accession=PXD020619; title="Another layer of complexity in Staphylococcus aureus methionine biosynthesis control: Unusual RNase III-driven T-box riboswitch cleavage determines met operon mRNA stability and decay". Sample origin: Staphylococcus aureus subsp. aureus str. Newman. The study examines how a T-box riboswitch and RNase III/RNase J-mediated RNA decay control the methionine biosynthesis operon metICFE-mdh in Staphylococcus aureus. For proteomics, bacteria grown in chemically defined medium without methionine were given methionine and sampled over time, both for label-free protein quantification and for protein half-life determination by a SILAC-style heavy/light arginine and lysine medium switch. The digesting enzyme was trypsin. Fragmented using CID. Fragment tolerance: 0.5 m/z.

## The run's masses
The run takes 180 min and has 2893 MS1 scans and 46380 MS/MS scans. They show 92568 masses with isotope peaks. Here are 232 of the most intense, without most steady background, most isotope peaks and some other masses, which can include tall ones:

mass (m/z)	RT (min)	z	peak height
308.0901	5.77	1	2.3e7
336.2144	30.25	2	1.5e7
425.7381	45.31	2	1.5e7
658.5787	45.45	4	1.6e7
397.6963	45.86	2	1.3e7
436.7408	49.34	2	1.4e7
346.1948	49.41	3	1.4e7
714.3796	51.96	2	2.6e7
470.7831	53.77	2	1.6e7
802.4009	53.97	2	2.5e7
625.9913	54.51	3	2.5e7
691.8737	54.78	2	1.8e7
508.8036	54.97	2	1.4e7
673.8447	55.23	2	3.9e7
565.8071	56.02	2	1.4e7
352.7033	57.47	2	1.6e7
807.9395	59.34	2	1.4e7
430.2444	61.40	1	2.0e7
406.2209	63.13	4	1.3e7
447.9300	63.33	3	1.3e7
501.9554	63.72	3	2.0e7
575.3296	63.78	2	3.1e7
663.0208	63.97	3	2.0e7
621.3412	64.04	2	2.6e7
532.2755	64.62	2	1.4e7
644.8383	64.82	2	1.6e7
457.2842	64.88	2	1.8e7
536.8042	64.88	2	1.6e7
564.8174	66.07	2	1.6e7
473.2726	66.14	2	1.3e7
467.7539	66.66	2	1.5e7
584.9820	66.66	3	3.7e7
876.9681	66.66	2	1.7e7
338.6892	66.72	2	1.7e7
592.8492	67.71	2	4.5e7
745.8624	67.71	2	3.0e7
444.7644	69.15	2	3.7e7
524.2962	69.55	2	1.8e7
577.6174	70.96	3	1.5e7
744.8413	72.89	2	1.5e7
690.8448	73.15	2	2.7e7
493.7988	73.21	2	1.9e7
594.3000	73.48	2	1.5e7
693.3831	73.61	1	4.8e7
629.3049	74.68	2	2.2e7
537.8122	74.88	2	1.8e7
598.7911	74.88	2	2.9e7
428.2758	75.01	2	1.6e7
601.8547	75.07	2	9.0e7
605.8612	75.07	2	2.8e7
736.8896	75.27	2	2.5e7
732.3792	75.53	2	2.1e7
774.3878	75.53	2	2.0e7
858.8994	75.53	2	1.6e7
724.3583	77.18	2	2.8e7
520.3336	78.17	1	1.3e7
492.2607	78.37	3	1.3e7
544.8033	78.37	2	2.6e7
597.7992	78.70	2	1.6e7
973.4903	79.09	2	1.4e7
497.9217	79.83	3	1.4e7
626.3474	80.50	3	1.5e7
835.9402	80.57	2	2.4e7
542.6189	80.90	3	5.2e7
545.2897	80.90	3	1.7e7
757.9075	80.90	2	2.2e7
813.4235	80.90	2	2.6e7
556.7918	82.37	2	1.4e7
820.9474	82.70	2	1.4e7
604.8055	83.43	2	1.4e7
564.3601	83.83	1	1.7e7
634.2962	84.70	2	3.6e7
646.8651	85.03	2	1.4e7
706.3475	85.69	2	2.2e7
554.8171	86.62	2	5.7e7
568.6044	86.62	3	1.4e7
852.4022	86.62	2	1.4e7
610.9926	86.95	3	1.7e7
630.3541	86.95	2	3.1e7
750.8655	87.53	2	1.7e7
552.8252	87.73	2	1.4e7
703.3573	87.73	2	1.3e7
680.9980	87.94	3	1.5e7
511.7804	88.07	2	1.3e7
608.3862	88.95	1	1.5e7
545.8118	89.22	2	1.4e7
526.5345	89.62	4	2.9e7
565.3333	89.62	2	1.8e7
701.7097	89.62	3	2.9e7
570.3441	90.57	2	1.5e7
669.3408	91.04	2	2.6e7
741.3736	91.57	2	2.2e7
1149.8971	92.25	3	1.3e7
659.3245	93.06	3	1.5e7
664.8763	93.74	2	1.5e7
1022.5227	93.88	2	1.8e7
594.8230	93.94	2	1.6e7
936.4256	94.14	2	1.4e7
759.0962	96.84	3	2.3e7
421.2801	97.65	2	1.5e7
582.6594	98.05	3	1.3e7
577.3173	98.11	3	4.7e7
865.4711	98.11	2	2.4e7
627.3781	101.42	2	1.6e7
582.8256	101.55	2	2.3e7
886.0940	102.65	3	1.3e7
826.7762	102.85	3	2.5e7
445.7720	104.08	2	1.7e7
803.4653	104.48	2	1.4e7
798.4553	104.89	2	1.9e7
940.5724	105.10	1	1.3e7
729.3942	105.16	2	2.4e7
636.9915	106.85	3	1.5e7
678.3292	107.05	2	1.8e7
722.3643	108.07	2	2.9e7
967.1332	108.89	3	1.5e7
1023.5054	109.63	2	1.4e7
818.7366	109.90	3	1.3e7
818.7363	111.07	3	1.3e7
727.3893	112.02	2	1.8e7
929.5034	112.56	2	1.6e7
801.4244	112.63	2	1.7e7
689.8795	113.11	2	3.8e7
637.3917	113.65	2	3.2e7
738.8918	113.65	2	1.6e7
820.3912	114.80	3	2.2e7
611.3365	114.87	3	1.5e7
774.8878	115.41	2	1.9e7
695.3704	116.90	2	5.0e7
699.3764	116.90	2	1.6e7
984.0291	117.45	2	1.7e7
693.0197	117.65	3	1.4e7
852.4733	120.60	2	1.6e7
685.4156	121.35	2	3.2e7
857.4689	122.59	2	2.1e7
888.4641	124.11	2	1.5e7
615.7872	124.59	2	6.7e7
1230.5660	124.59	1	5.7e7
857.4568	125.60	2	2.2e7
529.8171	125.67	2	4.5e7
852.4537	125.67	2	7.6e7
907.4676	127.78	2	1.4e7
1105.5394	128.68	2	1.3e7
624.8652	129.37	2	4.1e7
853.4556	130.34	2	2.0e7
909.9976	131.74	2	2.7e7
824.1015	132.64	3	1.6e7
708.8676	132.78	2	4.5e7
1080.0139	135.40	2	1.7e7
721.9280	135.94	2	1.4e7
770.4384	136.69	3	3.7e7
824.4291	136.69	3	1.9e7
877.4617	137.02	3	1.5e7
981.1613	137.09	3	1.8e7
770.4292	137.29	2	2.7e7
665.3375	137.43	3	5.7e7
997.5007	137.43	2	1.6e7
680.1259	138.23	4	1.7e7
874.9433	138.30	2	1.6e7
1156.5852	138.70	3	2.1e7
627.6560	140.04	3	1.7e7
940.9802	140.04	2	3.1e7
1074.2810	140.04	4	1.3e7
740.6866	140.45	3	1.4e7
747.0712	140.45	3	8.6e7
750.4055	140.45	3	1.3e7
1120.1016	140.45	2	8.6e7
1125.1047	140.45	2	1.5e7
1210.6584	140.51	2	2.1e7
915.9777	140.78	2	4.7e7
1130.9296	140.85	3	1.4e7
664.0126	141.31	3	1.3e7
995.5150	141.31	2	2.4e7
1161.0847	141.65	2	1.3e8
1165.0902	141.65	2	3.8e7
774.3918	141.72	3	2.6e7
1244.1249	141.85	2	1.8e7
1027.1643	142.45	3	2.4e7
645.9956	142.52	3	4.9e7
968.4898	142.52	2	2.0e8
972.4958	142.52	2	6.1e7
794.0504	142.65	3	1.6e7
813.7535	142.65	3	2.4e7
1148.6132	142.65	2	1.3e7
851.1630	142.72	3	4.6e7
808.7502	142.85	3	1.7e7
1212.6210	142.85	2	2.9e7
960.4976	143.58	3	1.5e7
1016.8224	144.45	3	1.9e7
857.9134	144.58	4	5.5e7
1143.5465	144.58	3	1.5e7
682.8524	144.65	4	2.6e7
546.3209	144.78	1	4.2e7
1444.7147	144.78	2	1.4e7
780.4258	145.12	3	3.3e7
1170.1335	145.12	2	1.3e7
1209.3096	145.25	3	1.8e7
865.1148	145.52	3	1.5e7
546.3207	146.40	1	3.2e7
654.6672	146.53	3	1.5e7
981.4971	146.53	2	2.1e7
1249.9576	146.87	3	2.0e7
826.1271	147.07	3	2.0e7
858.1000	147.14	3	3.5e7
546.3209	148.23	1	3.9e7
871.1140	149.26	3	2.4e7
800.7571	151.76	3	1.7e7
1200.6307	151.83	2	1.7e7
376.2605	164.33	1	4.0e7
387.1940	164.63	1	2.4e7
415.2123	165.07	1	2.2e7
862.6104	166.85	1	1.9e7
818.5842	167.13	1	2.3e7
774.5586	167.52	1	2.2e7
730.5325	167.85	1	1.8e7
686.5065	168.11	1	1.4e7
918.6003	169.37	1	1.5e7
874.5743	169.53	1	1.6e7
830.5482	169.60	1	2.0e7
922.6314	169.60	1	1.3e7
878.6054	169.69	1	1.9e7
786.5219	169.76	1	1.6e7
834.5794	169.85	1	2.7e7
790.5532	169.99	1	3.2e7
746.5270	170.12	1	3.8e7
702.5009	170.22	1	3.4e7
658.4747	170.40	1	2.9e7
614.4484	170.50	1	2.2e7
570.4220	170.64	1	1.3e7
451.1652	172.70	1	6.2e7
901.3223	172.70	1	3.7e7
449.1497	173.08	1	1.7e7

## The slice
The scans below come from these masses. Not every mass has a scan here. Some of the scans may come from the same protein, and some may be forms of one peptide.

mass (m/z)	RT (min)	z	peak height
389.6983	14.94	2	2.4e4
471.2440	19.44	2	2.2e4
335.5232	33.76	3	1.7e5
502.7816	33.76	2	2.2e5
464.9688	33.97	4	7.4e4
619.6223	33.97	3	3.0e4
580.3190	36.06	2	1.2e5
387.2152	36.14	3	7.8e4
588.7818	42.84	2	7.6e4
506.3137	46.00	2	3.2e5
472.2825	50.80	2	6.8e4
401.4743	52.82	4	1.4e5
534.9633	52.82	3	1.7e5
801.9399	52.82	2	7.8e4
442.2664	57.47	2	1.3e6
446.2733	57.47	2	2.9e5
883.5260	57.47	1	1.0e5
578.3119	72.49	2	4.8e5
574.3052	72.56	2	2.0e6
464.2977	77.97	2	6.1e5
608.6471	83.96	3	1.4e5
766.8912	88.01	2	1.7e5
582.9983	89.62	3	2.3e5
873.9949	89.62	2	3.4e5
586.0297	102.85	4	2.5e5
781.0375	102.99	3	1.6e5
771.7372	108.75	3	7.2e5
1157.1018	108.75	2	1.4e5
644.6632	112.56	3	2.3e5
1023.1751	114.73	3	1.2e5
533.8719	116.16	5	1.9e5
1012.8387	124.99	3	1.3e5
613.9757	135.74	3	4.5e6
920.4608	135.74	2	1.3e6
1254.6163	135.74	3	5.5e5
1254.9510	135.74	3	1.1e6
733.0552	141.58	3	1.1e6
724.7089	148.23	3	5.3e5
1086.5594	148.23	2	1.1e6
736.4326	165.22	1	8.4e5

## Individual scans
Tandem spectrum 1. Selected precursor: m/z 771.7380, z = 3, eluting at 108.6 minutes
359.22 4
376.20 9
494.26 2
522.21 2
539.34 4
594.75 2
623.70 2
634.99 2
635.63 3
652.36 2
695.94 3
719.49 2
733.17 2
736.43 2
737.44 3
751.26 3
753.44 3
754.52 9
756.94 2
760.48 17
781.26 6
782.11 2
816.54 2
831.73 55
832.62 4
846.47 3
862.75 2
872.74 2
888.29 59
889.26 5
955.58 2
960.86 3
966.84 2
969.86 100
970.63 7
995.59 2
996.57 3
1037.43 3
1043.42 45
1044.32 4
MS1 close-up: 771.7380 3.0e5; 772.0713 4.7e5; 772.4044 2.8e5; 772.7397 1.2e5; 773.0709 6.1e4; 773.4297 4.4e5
Ions assigned: 969.86 y17^2; 888.29 y16^2; 831.73 y15^2; 1043.42 y18^2; 376.20 b3; 781.26 y14^2; 539.34 b4; 753.44 b6; 846.47 y7; 652.36 b5
Candidates, best first:
* NNFYITPSGMLTKPQFDLVK: fairly high, 90%
Source protein: Amidohydrolase family protein (NWMN_2479, A0A0H3KJ04)

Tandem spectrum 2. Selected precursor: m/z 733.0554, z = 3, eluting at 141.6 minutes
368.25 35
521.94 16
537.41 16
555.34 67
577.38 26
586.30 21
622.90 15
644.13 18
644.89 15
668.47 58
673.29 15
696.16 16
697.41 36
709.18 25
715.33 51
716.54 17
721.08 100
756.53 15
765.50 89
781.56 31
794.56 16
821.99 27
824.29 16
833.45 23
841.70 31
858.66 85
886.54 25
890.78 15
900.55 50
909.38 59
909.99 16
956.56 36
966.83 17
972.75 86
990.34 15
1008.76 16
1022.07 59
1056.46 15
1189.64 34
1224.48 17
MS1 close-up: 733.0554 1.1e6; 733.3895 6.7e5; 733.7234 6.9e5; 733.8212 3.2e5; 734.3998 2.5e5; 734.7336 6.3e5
Ions assigned: 765.50 b14^2; 555.34 y5; 1022.07 b19^2; 668.47 y6; 956.56 b18-H2O^2; 368.25 b4; 1189.64 b11; 781.56 y7; 821.99 b15^2; 709.18 b13^2; 886.54 b16^2; 586.30 b11-H2O^2; 1008.76 y9; 521.94 b10-H2O^2; 537.41 y5-H2O; 756.53 b14-H2O^2
Candidates, best first:
* QAPAFDELSTEVQILETGIK[Label:13C(6)15N(2)]: fairly high, 90%
Source protein: ATP synthase subunit beta (atpD, A6QIU7)

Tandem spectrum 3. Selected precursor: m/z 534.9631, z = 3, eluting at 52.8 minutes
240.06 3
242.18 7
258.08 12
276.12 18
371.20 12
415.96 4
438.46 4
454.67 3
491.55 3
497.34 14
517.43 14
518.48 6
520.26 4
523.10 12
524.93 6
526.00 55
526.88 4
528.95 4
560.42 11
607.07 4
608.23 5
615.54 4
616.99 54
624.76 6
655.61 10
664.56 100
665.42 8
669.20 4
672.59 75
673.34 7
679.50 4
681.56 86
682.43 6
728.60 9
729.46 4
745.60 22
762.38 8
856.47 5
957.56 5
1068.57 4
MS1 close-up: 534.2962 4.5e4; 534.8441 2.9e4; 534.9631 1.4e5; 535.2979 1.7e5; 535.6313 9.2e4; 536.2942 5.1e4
Ions assigned: 664.56 b11^2; 681.56 y11^2; 672.59 y11-H2O^2; 616.99 y10^2; 745.60 y12^2; 276.12 y2; 497.34 y12^3; 371.20 b3; 258.08 y2-H2O; 655.61 b11-H2O^2; 728.60 b6 or b12^2; 762.38 y6; 242.18 b2; 438.46 y7^2; 607.07 b10^2
Candidates, best first:
* IKEPFIINEKDEK: high, 99%
Source protein: DUF5067 domain-containing protein (NWMN_0753, A0A0H3K6U8)

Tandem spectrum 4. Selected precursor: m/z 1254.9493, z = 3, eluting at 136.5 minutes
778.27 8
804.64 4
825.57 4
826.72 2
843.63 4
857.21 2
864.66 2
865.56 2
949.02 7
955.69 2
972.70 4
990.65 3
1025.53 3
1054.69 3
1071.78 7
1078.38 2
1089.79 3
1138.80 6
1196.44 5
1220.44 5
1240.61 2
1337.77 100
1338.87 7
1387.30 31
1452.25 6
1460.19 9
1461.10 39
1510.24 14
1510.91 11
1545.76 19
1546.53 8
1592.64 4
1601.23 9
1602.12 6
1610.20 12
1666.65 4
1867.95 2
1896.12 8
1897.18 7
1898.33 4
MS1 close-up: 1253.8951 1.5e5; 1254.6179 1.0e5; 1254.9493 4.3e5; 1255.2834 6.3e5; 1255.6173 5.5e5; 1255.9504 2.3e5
Ions assigned: 1337.77 y25^2; 1461.10 y27^2; 1387.30 y26^2; 1545.76 y29^2; 1510.24 y28^2; 1610.20 y30^2; 1601.23 y30-NH3^2 or y30-H2O^2; 949.02 y18^2; 1138.80 y21^2; 1666.65 y31^2; 825.57 b9-H2O; 843.63 b9; 990.65 b10; 1089.79 b11; 826.72 b9-H2O M+1; 1240.61 b13-NH3
Candidates, best first:
* GSVTSIQAVFVPADDYTDPAPATAFAHLDATTN[Deamidated]LER: low, 45%
Source protein: ATP synthase subunit beta (atpD, A6QIU7), if the peptide is right

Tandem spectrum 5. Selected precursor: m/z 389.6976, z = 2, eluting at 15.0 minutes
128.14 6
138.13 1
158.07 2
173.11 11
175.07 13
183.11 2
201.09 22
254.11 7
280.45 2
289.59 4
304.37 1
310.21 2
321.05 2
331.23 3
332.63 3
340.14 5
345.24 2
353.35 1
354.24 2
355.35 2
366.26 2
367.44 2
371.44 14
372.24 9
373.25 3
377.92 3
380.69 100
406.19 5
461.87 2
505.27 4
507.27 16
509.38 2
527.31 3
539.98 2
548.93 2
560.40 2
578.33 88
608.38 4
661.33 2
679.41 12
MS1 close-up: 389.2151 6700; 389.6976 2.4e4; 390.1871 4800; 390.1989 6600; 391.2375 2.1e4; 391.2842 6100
Ions assigned: 380.69 precursor-H2O^2; 578.33 y5; 201.09 b2; 507.27 y4; 175.07 y1; 679.41 y6; 173.11 a2; 406.19 y3; 340.14 y6^2; 505.27 a5; 289.59 y5^2; 373.25 b4; 331.23 y6-H2O^2; 183.11 b2-H2O
Candidates, best first:
* VTATC[Carbamidomethyl]AR: high, 99%
Source protein: Aspartate-semialdehyde dehydrogenase (asd, A0A0H3KGC8)

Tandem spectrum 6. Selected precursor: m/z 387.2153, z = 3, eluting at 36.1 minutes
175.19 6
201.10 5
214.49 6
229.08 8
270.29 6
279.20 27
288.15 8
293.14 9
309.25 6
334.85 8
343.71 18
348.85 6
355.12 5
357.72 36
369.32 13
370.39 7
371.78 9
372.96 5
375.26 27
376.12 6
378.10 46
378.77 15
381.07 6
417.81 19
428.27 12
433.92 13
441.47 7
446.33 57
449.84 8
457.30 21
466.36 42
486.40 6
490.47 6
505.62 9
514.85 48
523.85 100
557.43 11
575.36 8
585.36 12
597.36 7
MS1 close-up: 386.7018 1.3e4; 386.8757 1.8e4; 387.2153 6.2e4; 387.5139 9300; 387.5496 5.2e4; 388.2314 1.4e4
Ions assigned: 523.85 y9^2; 446.33 y4; 514.85 y9-H2O^2; 466.36 y8^2; 357.72 b6^2; 279.20 y5-H2O^2; 457.30 y8-H2O^2; 585.36 b5; 293.14 b5^2; 229.08 b2; 288.15 y2 or y5^2; 575.36 y5; 175.19 y1; 486.40 b4; 270.29 y2-H2O; 201.10 a2
Candidates, best first:
* LDKEVEGTIR: high, 99%
Source protein: Large ribosomal subunit protein bL9 (rplI, A6QD54)

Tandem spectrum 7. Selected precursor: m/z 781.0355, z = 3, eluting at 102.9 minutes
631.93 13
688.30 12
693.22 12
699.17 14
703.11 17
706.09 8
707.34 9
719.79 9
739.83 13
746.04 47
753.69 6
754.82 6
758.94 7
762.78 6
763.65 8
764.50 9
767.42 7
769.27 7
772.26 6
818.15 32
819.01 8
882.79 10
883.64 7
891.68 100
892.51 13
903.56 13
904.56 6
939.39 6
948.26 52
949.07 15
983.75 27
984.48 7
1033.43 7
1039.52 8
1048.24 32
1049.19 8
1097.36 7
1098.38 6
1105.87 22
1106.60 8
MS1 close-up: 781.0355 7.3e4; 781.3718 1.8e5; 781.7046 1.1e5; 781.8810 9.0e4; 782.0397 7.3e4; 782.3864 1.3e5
Ions assigned: 891.68 y14^2; 948.26 y15^2; 818.15 y13^2 or b14^2; 1048.24 y17^2; 983.75 y16^2; 1105.87 y18^2; 703.11 y11^2; 699.17 y17^3; 903.56 y7; 719.79 b12^2; 707.34 y5 or b6; 767.42 y12^2; 904.56 y7 M+1
Candidates, best first:
* MDEALFTEHLNHPVSYYFK: high, 99%
Source protein: Amidohydrolase family protein (NWMN_2479, A0A0H3KJ04)

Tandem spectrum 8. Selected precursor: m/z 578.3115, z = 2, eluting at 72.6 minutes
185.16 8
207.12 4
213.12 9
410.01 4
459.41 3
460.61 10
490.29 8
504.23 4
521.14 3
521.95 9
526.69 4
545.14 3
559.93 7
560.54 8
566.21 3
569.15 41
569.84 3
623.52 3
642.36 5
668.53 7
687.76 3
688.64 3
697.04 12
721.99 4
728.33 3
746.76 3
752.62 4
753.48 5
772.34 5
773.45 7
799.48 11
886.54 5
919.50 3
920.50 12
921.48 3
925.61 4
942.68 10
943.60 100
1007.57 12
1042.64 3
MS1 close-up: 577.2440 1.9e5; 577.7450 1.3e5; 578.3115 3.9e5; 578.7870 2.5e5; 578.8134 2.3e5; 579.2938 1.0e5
Ions assigned: 943.60 y9; 569.15 precursor-H2O^2; 799.48 y7; 213.12 b2; 521.95 y10^2; 185.16 a2; 668.53 y6; 886.54 y8; 925.61 y9-H2O; 1042.64 y10
Candidates, best first:
* LVGSMDDVIAK[Label:13C(6)15N(2)]: high, 98%
Source protein: ATP synthase subunit beta (atpD, A6QIU7)

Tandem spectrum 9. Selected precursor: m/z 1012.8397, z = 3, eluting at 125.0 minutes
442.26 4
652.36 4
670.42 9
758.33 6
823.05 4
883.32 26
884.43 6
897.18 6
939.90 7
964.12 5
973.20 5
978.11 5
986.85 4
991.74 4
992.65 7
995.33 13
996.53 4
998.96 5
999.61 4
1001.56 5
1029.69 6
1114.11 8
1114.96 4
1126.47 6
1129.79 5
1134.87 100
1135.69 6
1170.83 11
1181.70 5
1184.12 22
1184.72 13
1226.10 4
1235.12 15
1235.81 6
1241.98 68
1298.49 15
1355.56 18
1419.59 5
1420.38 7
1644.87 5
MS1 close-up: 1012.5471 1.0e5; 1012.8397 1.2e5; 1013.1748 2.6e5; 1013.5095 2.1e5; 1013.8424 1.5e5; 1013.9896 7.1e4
Ions assigned: 1134.87 y19^2; 1241.98 y21^2; 1184.12 y20^2; 1298.49 y22^2; 670.42 b6; 1029.69 y17^2; 1644.87 y14; 1419.59 y24^2; 442.26 b4; 823.05 y14^2; 652.36 b6-H2O
Candidates, best first:
* [Delta:H(2)C(2)]-TAENLDVPIYLHPAPVNSDIYQSYYK: very low, 35%
Source protein: Amidohydrolase family protein (NWMN_2479, A0A0H3KJ04), if the peptide is right

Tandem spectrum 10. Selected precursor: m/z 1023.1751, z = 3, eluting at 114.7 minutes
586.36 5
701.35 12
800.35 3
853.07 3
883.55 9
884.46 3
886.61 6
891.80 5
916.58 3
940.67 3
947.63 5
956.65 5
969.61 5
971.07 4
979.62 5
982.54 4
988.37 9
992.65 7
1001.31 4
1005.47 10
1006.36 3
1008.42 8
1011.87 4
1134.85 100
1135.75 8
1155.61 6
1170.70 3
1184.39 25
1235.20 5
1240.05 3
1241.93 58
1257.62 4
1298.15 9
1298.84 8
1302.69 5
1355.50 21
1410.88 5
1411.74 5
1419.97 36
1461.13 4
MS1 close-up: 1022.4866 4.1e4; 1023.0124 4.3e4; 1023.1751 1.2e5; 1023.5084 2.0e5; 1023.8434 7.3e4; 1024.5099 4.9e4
Ions assigned: 1134.85 y19^2; 1241.93 y21^2; 1419.97 y24^2; 1184.39 y20^2; 1355.50 y23^2; 701.35 b6; 1298.15 b23^2 or y22^2; 992.65 b9-H2O; 1155.61 b10-H2O; 586.36 b5; 982.54 a9; 1461.13 b25^2; 800.35 b7
Candidates, best first:
* [Carbamidomethyl]-TAENLDVPIYLHPAPVNSDIYQSYYK: very low, 35%
Source protein: Amidohydrolase family protein (NWMN_2479, A0A0H3KJ04), if the peptide is right

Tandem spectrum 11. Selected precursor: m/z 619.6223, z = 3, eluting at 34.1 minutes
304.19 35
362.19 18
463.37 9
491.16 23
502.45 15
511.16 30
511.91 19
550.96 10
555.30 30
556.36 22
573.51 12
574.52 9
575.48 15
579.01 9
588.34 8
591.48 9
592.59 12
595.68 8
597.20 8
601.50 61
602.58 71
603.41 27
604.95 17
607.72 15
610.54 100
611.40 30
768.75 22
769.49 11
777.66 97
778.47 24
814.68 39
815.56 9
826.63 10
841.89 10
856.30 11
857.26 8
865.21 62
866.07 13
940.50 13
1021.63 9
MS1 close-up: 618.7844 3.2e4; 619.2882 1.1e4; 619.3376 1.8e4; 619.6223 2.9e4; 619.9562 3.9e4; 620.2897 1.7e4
Ions assigned: 777.66 b14^2; 865.21 y15^2; 814.68 y14^2; 304.19 y2; 604.95 y10^2; 841.89 b15^2
Candidates, best first:
* KTGFTNADELSHHDER: fairly high, 90%
Source protein: Amidohydrolase family protein (NWMN_2479, A0A0H3KJ04)

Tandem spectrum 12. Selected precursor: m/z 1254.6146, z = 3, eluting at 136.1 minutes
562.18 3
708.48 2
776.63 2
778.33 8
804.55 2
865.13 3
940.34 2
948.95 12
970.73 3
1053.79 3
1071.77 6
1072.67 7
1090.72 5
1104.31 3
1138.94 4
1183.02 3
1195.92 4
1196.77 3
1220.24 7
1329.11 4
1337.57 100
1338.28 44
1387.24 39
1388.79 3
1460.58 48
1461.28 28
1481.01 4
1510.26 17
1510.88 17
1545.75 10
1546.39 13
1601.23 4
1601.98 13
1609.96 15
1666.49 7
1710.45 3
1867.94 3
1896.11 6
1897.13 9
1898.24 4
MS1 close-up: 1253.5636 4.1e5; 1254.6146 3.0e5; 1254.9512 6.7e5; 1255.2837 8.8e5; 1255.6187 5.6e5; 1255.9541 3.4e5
Ions assigned: 1337.57 y25^2; 1460.58 y27^2; 948.95 y18^2; 1072.67 b11-NH3; 1896.11 y18; 1195.92 y22^2; 804.55 y7
Candidates, best first:
* GSVTSIQAVFVPADDYTDPAPATAFAHLDATTNLER: low, 60%
Source protein: ATP synthase subunit beta (atpD, A6QIU7), if the peptide is right

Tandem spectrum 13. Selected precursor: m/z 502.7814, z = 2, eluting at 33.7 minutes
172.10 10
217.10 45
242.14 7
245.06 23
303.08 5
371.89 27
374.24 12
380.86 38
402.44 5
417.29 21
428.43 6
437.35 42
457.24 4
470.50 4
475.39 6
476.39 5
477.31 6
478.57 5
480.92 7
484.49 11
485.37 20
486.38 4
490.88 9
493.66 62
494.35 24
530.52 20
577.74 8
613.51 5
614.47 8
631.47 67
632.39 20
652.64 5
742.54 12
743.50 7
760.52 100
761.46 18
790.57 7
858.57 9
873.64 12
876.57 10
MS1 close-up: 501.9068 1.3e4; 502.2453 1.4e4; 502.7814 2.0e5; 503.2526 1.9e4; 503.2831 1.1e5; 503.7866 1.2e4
Ions assigned: 760.52 y6; 631.47 y5; 493.66 precursor-H2O^2; 217.10 a2; 437.35 y7^2; 380.86 y6^2; 371.89 y6-H2O^2; 417.29 y3; 530.52 y4; 632.39 y5 M+1; 761.46 y6 M+1; 873.64 y7; 374.24 b3; 742.54 y6-H2O; 858.57 b7; 614.47 y5-NH3; 428.43 y7-H2O^2; 475.39 b4; 613.51 y5-H2O; 457.24 b4-H2O
Candidates, best first:
* MLETLNRK: high, 99%
Source protein: Aspartate-semialdehyde dehydrogenase (asd, A0A0H3KGC8)

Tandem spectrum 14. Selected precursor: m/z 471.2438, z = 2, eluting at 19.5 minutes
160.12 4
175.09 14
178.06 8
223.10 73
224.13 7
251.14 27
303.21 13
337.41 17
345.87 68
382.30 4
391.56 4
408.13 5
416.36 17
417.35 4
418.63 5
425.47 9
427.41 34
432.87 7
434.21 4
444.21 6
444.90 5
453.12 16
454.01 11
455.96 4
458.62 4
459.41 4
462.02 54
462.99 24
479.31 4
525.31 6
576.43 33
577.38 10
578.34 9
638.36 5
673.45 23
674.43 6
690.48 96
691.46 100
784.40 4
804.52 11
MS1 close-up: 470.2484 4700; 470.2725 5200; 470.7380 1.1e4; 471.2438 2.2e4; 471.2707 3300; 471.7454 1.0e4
Ions assigned: 691.46 y6; 223.10 a2; 462.02 precursor-H2O^2; 251.14 b2; 673.45 y6-H2O; 337.41 y6-H2O^2; 175.09 y1; 804.52 y7; 479.31 b4
Candidates, best first:
* HIIDSSNR: low, 50%
* HILDSSNR: low, 50%
Leucine and isoleucine cannot be told apart here.
Source protein: NAD-dependent protein deacetylase (cobB, P66815)

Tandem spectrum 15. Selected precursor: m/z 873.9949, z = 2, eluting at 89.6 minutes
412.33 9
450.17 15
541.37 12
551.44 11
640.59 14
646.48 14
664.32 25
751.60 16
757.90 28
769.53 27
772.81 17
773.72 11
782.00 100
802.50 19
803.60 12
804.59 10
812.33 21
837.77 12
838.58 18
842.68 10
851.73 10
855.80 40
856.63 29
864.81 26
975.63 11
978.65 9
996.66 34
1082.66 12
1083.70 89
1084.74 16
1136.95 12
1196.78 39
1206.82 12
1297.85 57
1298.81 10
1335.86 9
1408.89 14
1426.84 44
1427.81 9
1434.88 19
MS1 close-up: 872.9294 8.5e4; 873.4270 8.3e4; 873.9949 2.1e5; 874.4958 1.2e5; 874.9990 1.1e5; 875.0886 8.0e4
Ions assigned: 782.00 y14^2; 1083.70 y10; 1297.85 y12; 1426.84 y13; 1196.78 y11; 996.66 y9; 769.53 y7; 1434.88 b13; 838.58 y15^2; 1084.74 y10 M+1; 751.60 b7; 640.59 y6 or y12-H2O^2; 1408.89 y13-H2O; 646.48 b6-H2O; 1206.82 b11; 541.37 y5; 551.44 b5; 1298.81 y12 M+1; 1335.86 b12; 1427.81 y13 M+1; 412.33 y4; 978.65 b9
Candidates, best first:
* ALK[Label:13C(6)15N(2)]ETLSNIEVEVSAK[Label:13C(6)15N(2)]: high, 99%
Source protein: Large ribosomal subunit protein bL9 (rplI, A6QD54)

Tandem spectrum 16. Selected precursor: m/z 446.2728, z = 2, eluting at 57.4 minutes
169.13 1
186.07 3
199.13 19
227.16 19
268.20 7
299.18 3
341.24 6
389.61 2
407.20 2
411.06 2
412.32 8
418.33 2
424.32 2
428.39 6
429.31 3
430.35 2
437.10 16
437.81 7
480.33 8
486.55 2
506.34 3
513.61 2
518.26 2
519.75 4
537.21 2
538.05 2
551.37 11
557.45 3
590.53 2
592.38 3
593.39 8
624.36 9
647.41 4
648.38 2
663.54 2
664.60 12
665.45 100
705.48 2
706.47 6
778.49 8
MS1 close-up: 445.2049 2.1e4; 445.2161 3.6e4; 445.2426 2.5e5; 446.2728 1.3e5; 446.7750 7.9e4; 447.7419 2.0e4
Ions assigned: 665.45 y6; 199.13 a2; 227.16 b2; 437.10 precursor-H2O^2; 551.37 y5; 624.36 b6; 412.32 b4; 480.33 y4; 778.49 y7; 268.20 y2; 341.24 b3; 647.41 y6-H2O
Candidates, best first:
* ILNAPDLK[Label:13C(6)15N(2)]: high, 99%
Source protein: Aspartate-semialdehyde dehydrogenase (asd, A0A0H3KGC8)

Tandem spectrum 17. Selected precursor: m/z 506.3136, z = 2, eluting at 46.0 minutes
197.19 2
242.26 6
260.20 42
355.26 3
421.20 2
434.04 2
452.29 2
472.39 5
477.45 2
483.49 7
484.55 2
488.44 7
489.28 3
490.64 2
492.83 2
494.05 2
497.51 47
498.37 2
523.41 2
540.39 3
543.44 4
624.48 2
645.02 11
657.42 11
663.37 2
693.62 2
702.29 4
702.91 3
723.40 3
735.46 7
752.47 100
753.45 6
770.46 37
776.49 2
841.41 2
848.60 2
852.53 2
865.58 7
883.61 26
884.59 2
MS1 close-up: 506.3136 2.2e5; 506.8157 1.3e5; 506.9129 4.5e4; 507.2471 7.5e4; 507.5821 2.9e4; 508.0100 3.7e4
Ions assigned: 752.47 b7; 497.51 precursor-H2O^2; 260.20 y2; 770.46 y7; 883.61 y8; 657.42 y6; 735.46 b7-NH3; 472.39 y4; 543.44 y5; 355.26 b3; 540.39 b5; 884.59 y8 M+1; 523.41 b5-NH3; 452.29 b4-NH3; 848.60 b8-NH3
Candidates, best first:
* KILNAPDLK: high, 99%
Source protein: Aspartate-semialdehyde dehydrogenase (asd, A0A0H3KGC8)

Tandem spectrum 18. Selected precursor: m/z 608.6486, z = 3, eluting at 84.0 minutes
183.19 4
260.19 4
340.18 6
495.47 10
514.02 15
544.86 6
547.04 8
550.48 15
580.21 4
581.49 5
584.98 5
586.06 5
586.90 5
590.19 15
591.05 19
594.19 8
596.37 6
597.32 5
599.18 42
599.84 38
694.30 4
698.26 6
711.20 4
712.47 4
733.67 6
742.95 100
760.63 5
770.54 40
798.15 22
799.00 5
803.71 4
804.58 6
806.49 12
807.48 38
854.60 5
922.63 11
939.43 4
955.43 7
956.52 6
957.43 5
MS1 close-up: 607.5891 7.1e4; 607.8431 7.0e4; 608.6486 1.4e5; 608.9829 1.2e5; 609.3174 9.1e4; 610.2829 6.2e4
Ions assigned: 742.95 y13^2; 807.48 y14^2; 594.19 y10^2 or b11^2; 340.18 b3; 544.86 y9^2; 183.19 a2; 694.30 y12^2
Candidates, best first:
* [Delta:H(2)C(2)]-ALEPSIVGQEHYEVAR: very low, 35%
Source protein: ATP synthase subunit beta (atpD, A6QIU7), if the peptide is right

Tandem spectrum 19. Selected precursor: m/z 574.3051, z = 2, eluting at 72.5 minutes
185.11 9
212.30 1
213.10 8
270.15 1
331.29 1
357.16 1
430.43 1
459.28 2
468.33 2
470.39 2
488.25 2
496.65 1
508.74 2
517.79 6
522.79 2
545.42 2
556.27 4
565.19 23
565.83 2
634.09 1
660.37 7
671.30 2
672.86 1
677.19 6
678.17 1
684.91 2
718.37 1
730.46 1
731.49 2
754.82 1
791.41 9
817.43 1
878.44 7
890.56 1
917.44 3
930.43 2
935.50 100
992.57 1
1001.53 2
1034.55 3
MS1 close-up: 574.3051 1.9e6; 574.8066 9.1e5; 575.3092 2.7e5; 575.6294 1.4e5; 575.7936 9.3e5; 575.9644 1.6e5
Relative to scan 8, the neutral mass is about 8.01 Da lighter. The peaks in common include scan 8's b2. Moved by the same mass: scan 8's y6 to 660.37, y7 to 791.41, y8 to 878.44, y9 to 935.50, y10 to 1034.55.
Ions assigned: 935.50 y9; 565.19 precursor-H2O^2; 791.41 y7; 185.11 a2; 213.10 b2; 878.44 y8; 660.37 y6; 517.79 y10^2; 917.44 y9-H2O; 1034.55 y10; 545.42 y5; 930.43 b9; 508.74 y10-H2O^2; 488.25 b5; 1001.53 b10; 817.43 b8; 331.29 y3; 718.37 b7
Candidates, best first:
* LVGSMDDVIAK: high, 99%
Source protein: ATP synthase subunit beta (atpD, A6QIU7)

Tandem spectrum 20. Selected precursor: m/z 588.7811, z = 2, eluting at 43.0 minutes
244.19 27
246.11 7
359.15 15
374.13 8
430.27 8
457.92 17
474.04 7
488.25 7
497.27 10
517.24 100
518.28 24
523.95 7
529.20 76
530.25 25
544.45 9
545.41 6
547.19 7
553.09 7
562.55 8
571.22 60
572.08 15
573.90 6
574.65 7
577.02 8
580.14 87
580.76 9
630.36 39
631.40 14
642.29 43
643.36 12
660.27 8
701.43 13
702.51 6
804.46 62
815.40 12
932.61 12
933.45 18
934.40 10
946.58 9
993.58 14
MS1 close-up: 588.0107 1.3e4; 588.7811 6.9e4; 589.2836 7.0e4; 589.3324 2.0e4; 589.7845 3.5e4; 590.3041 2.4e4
Ions assigned: 517.24 y5; 580.14 precursor-H2O^2; 529.20 b5-H2O; 642.29 b6-H2O; 630.36 y6; 244.19 y2; 518.28 y5 M+1; 933.45 b9; 359.15 y3; 631.40 y6 M+1; 701.43 y7; 815.40 y8; 643.36 b6-H2O M+1; 934.40 b9 M+1; 946.58 y9; 580.76 precursor-NH3^2; 660.27 b6; 430.27 y4; 547.19 b5; 474.04 y9^2; 702.51 y7 M+1
Candidates, best first:
* ETMNAISADPK: high, 99%
Source protein: Amidohydrolase family protein (NWMN_2479, A0A0H3KJ04)

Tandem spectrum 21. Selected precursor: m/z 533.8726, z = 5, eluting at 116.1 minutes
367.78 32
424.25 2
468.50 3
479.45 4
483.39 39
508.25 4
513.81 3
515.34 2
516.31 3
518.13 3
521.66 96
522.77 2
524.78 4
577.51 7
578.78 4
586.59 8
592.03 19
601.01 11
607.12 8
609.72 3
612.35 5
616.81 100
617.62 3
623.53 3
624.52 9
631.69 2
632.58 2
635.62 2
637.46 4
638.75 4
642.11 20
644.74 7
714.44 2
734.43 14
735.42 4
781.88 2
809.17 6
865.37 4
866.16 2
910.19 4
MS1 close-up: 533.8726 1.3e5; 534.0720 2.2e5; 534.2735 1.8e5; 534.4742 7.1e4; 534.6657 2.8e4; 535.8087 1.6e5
Ions assigned: 521.66 y13^3; 483.39 y12^3; 367.78 y6^2; 734.43 y6; 601.01 b11-H2O^2; 910.19 b16^2; 735.42 y6 M+1; 637.46 y5; 508.25 y4
Candidates, best first:
* TTVANFKDILDGKYDHIPEDAFR: fairly high, 90%
Source protein: ATP synthase subunit beta (atpD, A6QIU7)

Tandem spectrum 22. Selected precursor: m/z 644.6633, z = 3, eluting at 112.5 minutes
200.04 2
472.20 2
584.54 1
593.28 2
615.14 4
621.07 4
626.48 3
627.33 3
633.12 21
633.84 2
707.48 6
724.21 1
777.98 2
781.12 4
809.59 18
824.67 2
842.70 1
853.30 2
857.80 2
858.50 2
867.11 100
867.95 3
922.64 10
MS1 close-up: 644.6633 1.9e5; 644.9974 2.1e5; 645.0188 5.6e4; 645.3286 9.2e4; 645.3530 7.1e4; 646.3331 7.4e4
Ions assigned: 867.11 y14^2; 809.59 y13^2; 707.48 y11^2; 621.07 y15^3; 781.12 y12^2; 626.48 y5-NH3
Candidates, best first:
* AQDGFLDQDK[Label:13C(6)15N(2)]YDIIFK[Label:13C(6)15N(2)]: fairly high, 90%
Source protein: Amidohydrolase family protein (NWMN_2479, A0A0H3KJ04)

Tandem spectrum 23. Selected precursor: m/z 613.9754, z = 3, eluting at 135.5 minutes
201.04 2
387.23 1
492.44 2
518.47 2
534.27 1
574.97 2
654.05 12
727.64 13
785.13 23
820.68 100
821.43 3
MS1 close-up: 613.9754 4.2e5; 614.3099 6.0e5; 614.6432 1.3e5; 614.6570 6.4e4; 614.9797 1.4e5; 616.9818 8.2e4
Ions assigned: 820.68 y14^2; 785.13 y13^2; 727.64 y12^2; 654.05 y11^2; 201.04 b2; 534.27 b5; 387.23 b4
Candidates, best first:
* SLADFASLC[Carbamidomethyl]FHVPFTK: fairly high, 90%
Source protein: 3-hydroxy-3-methylglutaryl coenzyme A synthase (mvaS, A0A0H3KAI2)

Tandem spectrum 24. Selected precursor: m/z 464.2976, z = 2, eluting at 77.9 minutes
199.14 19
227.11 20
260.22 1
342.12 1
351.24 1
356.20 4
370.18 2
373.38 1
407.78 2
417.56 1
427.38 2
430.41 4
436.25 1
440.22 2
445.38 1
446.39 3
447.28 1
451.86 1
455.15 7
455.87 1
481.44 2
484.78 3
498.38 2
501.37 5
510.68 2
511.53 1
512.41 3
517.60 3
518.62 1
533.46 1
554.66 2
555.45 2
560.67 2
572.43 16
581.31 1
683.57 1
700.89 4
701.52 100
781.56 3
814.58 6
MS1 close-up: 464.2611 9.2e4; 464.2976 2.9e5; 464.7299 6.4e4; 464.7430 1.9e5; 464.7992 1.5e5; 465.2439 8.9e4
Ions assigned: 701.52 y7; 227.11 b2; 199.14 a2; 572.43 y6; 814.58 y8; 501.37 y5; 430.41 y4; 356.20 b3; 781.56 b8; 498.38 b5; 407.78 y8^2; 427.38 b4; 260.22 y2; 373.38 y3
Candidates, best first:
* LLEAAGLIK: high, 99%
Source protein: Lipoprotein (NWMN_0428, A0A0H3K722)

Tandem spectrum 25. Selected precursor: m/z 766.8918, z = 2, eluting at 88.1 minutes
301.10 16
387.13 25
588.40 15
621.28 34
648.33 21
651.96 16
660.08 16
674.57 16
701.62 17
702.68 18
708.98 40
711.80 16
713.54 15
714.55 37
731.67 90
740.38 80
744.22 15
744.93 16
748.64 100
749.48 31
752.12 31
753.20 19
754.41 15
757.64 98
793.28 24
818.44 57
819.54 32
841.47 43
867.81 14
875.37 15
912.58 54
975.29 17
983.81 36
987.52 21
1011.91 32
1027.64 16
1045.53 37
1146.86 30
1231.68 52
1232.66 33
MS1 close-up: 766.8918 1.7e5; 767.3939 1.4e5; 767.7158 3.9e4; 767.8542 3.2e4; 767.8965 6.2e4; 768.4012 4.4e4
Ions assigned: 757.64 precursor-H2O^2; 740.38 y7; 912.58 y9; 841.47 y8; 983.81 y10; 621.28 b5; 1146.86 y11; 387.13 b3; 793.28 b7
Candidates, best first:
* [Delta:H(2)C(2)]-EAC[Carbamidomethyl]YAATPAIQLAK: very low, 35%
Source protein: 3-hydroxy-3-methylglutaryl coenzyme A synthase (mvaS, A0A0H3KAI2), if the peptide is right

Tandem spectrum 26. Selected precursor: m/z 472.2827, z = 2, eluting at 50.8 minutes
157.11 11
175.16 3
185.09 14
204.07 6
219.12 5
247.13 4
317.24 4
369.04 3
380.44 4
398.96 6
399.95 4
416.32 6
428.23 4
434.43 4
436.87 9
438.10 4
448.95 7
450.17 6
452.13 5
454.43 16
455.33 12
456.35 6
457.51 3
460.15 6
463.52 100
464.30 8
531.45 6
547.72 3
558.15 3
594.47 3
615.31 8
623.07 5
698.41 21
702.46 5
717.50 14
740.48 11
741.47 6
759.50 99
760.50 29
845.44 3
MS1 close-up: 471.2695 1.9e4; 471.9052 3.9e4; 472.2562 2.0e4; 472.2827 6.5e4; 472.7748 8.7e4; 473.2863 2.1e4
Ions assigned: 463.52 precursor-H2O^2; 759.50 y8; 760.50 y8 M+1; 185.09 b2; 157.11 a2; 740.48 b8; 436.87 y9^2; 615.31 y6; 204.07 y2; 702.46 y7; 317.24 y3; 380.44 y8^2
Candidates, best first:
* AIGSGQLLGK: high, 99%
Source protein: Cell division protein (NWMN_1988, A0A0H3K9L0)

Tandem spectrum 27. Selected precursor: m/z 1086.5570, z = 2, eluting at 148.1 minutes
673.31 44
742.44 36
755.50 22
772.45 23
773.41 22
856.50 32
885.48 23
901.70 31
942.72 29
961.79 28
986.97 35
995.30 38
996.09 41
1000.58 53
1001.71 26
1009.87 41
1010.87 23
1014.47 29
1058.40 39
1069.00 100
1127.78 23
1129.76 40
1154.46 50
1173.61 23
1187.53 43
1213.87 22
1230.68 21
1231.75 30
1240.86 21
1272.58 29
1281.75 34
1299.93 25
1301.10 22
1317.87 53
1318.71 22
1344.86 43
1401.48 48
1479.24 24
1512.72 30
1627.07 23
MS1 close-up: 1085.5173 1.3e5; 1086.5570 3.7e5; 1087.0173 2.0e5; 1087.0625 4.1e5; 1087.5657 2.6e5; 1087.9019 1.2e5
Ions assigned: 1000.58 y9; 1317.87 y12; 1129.76 y10; 742.44 b7; 901.70 y8; 1512.72 b14; 942.72 b9; 1001.71 y9 M+1; 1299.93 y12-H2O; 1318.71 y12 M+1; 755.50 y7-H2O; 1301.10 y12-H2O M+1; 1213.87 y11-NH3; 1230.68 y11
Candidates, best first:
* [Gln->pyro-Glu]-QAPAFDELSTEVQILETGIK: fairly high, 90%
Source protein: ATP synthase subunit beta (atpD, A6QIU7)

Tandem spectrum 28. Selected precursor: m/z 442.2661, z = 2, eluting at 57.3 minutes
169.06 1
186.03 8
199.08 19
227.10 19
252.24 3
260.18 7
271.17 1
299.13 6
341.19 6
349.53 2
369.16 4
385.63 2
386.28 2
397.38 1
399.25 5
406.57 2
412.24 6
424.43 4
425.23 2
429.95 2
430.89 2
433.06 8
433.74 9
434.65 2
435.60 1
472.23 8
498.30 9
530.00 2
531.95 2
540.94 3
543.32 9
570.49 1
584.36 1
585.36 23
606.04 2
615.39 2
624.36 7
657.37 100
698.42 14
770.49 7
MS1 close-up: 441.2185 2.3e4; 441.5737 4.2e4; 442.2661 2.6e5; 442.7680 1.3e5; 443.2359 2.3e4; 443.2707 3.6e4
Compared with scan 16, the neutral mass is about 8.01 Da lighter. Shared peaks include that scan's b2, b3, b4 and b6. Shifted by that mass: scan 16's y2 to 260.18, y4 to 472.23, y5 to 543.32, y6 to 657.37, y7 to 770.49.
Ions assigned: 657.37 y6; 199.08 a2; 227.10 b2; 543.32 y5; 472.23 y4; 433.06 precursor-H2O^2; 260.18 y2; 624.36 b6; 770.49 y7; 341.19 b3; 412.24 b4
Candidates, best first:
* ILNAPDLK: high, 99%
Source protein: Aspartate-semialdehyde dehydrogenase (asd, A0A0H3KGC8)

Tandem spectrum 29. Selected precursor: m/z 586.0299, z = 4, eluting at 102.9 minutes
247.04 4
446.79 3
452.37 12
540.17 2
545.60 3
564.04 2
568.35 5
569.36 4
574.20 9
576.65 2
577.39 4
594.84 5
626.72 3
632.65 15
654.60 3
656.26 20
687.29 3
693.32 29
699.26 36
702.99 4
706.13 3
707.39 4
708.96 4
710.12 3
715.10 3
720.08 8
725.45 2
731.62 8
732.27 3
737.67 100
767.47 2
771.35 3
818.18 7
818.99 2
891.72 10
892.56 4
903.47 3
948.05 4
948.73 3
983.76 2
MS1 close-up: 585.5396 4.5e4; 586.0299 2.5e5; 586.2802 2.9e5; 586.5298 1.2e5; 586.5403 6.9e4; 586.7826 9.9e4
Same neutral mass as scan 7, at another charge and at about the same time. The peaks in common include scan 7's b12^2, y7, y11^2, y12^2, y14^2, y15^2, y16^2 and y17^3.
Ions assigned: 737.67 y18^3; 699.26 y17^3; 656.26 y16^3; 632.65 y15^3; 452.37 y7^2; 891.72 y14^2; 731.62 y18-H2O^3; 720.08 b12^2; 948.05 y15^2; 702.99 y11^2; 247.04 b2; 903.47 y7; 983.76 y16^2; 767.47 y12^2
Candidates, best first:
* MDEALFTEHLNHPVSYYFK: high, 99%
Source protein: Amidohydrolase family protein (NWMN_2479, A0A0H3KJ04)

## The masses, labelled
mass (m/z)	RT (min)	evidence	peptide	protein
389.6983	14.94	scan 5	VTATC[Carbamidomethyl]AR	asd
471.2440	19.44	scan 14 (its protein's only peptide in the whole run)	HIIDSSNR (I or L uncertain)	cobB (rests on one peptide)
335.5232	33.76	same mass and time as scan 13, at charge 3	MLETLNRK	asd
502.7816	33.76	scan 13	MLETLNRK	asd
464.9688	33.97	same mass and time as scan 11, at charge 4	KTGFTNADELSHHDER	Amidohydrolase family protein (A0A0H3KJ04)
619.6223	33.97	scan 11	KTGFTNADELSHHDER	Amidohydrolase family protein (A0A0H3KJ04)
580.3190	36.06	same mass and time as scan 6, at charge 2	LDKEVEGTIR	rplI
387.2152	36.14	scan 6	LDKEVEGTIR	rplI
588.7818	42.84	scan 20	ETMNAISADPK	Amidohydrolase family protein (A0A0H3KJ04)
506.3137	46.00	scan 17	KILNAPDLK	asd
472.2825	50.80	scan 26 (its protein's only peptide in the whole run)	AIGSGQLLGK	Cell division protein (A0A0H3K9L0) (rests on one peptide)
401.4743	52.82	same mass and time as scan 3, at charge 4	IKEPFIINEKDEK	DUF5067 domain-containing protein (A0A0H3K6U8)
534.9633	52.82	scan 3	IKEPFIINEKDEK	DUF5067 domain-containing protein (A0A0H3K6U8)
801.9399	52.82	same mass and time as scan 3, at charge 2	IKEPFIINEKDEK	DUF5067 domain-containing protein (A0A0H3K6U8)
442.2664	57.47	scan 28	ILNAPDLK	asd
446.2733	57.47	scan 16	ILNAPDLK[Label:13C(6)15N(2)]	asd
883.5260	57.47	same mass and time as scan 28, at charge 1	ILNAPDLK	asd
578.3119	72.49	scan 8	LVGSMDDVIAK[Label:13C(6)15N(2)]	atpD
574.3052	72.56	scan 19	LVGSMDDVIAK	atpD
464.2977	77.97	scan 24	LLEAAGLIK	Lipoprotein (A0A0H3K722)
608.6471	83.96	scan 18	[Delta:H(2)C(2)]-ALEPSIVGQEHYEVAR (only a guess)	atpD, if the peptide is right
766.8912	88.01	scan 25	[Delta:H(2)C(2)]-EAC[Carbamidomethyl]YAATPAIQLAK (only a guess)	mvaS, if the peptide is right
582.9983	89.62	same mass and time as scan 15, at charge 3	ALK[Label:13C(6)15N(2)]ETLSNIEVEVSAK[Label:13C(6)15N(2)]	rplI
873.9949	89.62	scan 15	ALK[Label:13C(6)15N(2)]ETLSNIEVEVSAK[Label:13C(6)15N(2)]	rplI
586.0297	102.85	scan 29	MDEALFTEHLNHPVSYYFK	Amidohydrolase family protein (A0A0H3KJ04)
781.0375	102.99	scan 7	MDEALFTEHLNHPVSYYFK	Amidohydrolase family protein (A0A0H3KJ04)
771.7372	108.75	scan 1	NNFYITPSGMLTKPQFDLVK	Amidohydrolase family protein (A0A0H3KJ04)
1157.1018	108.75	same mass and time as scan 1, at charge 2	NNFYITPSGMLTKPQFDLVK	Amidohydrolase family protein (A0A0H3KJ04)
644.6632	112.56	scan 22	AQDGFLDQDK[Label:13C(6)15N(2)]YDIIFK[Label:13C(6)15N(2)]	Amidohydrolase family protein (A0A0H3KJ04)
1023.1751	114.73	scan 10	[Carbamidomethyl]-TAENLDVPIYLHPAPVNSDIYQSYYK (only a guess)	Amidohydrolase family protein (A0A0H3KJ04), if the peptide is right
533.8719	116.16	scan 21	TTVANFKDILDGKYDHIPEDAFR	atpD
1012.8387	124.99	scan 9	[Delta:H(2)C(2)]-TAENLDVPIYLHPAPVNSDIYQSYYK (only a guess)	Amidohydrolase family protein (A0A0H3KJ04), if the peptide is right
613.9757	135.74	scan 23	SLADFASLC[Carbamidomethyl]FHVPFTK	mvaS
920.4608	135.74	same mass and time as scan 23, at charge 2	SLADFASLC[Carbamidomethyl]FHVPFTK	mvaS
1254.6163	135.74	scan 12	GSVTSIQAVFVPADDYTDPAPATAFAHLDATTNLER (uncertain)	atpD, if the peptide is right
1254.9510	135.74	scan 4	GSVTSIQAVFVPADDYTDPAPATAFAHLDATTN[Deamidated]LER (only a guess)	atpD, if the peptide is right
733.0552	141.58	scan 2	QAPAFDELSTEVQILETGIK[Label:13C(6)15N(2)]	atpD
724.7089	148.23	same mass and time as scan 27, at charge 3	[Gln->pyro-Glu]-QAPAFDELSTEVQILETGIK	atpD
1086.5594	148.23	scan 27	[Gln->pyro-Glu]-QAPAFDELSTEVQILETGIK	atpD
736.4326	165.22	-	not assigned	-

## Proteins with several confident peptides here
- Scans 1, 7, 11, 20, 22 and 29: 5 peptides of Amidohydrolase family protein (NWMN_2479, A0A0H3KJ04). These scans cover residues 18-28, 42-57, 144-159 and 244-282 of its 336 residues. Scans 9 and 10 may belong here too.
- Scans 2, 8, 19, 21 and 27: 3 peptides of ATP synthase subunit beta (atpD, A6QIU7). These scans cover residues 118-137 and 429-462 of its 470 residues. Scans 4, 12 and 18 may belong here too.
- Scans 5, 13, 16, 17 and 28: 4 peptides of Aspartate-semialdehyde dehydrogenase (asd, A0A0H3KGC8). These scans cover residues 17-24 and 211-226 of its 329 residues.
- Scans 6 and 15: 2 peptides of Large ribosomal subunit protein bL9 (rplI, A6QD54). These scans cover residues 67-82 and 133-142 of its 148 residues.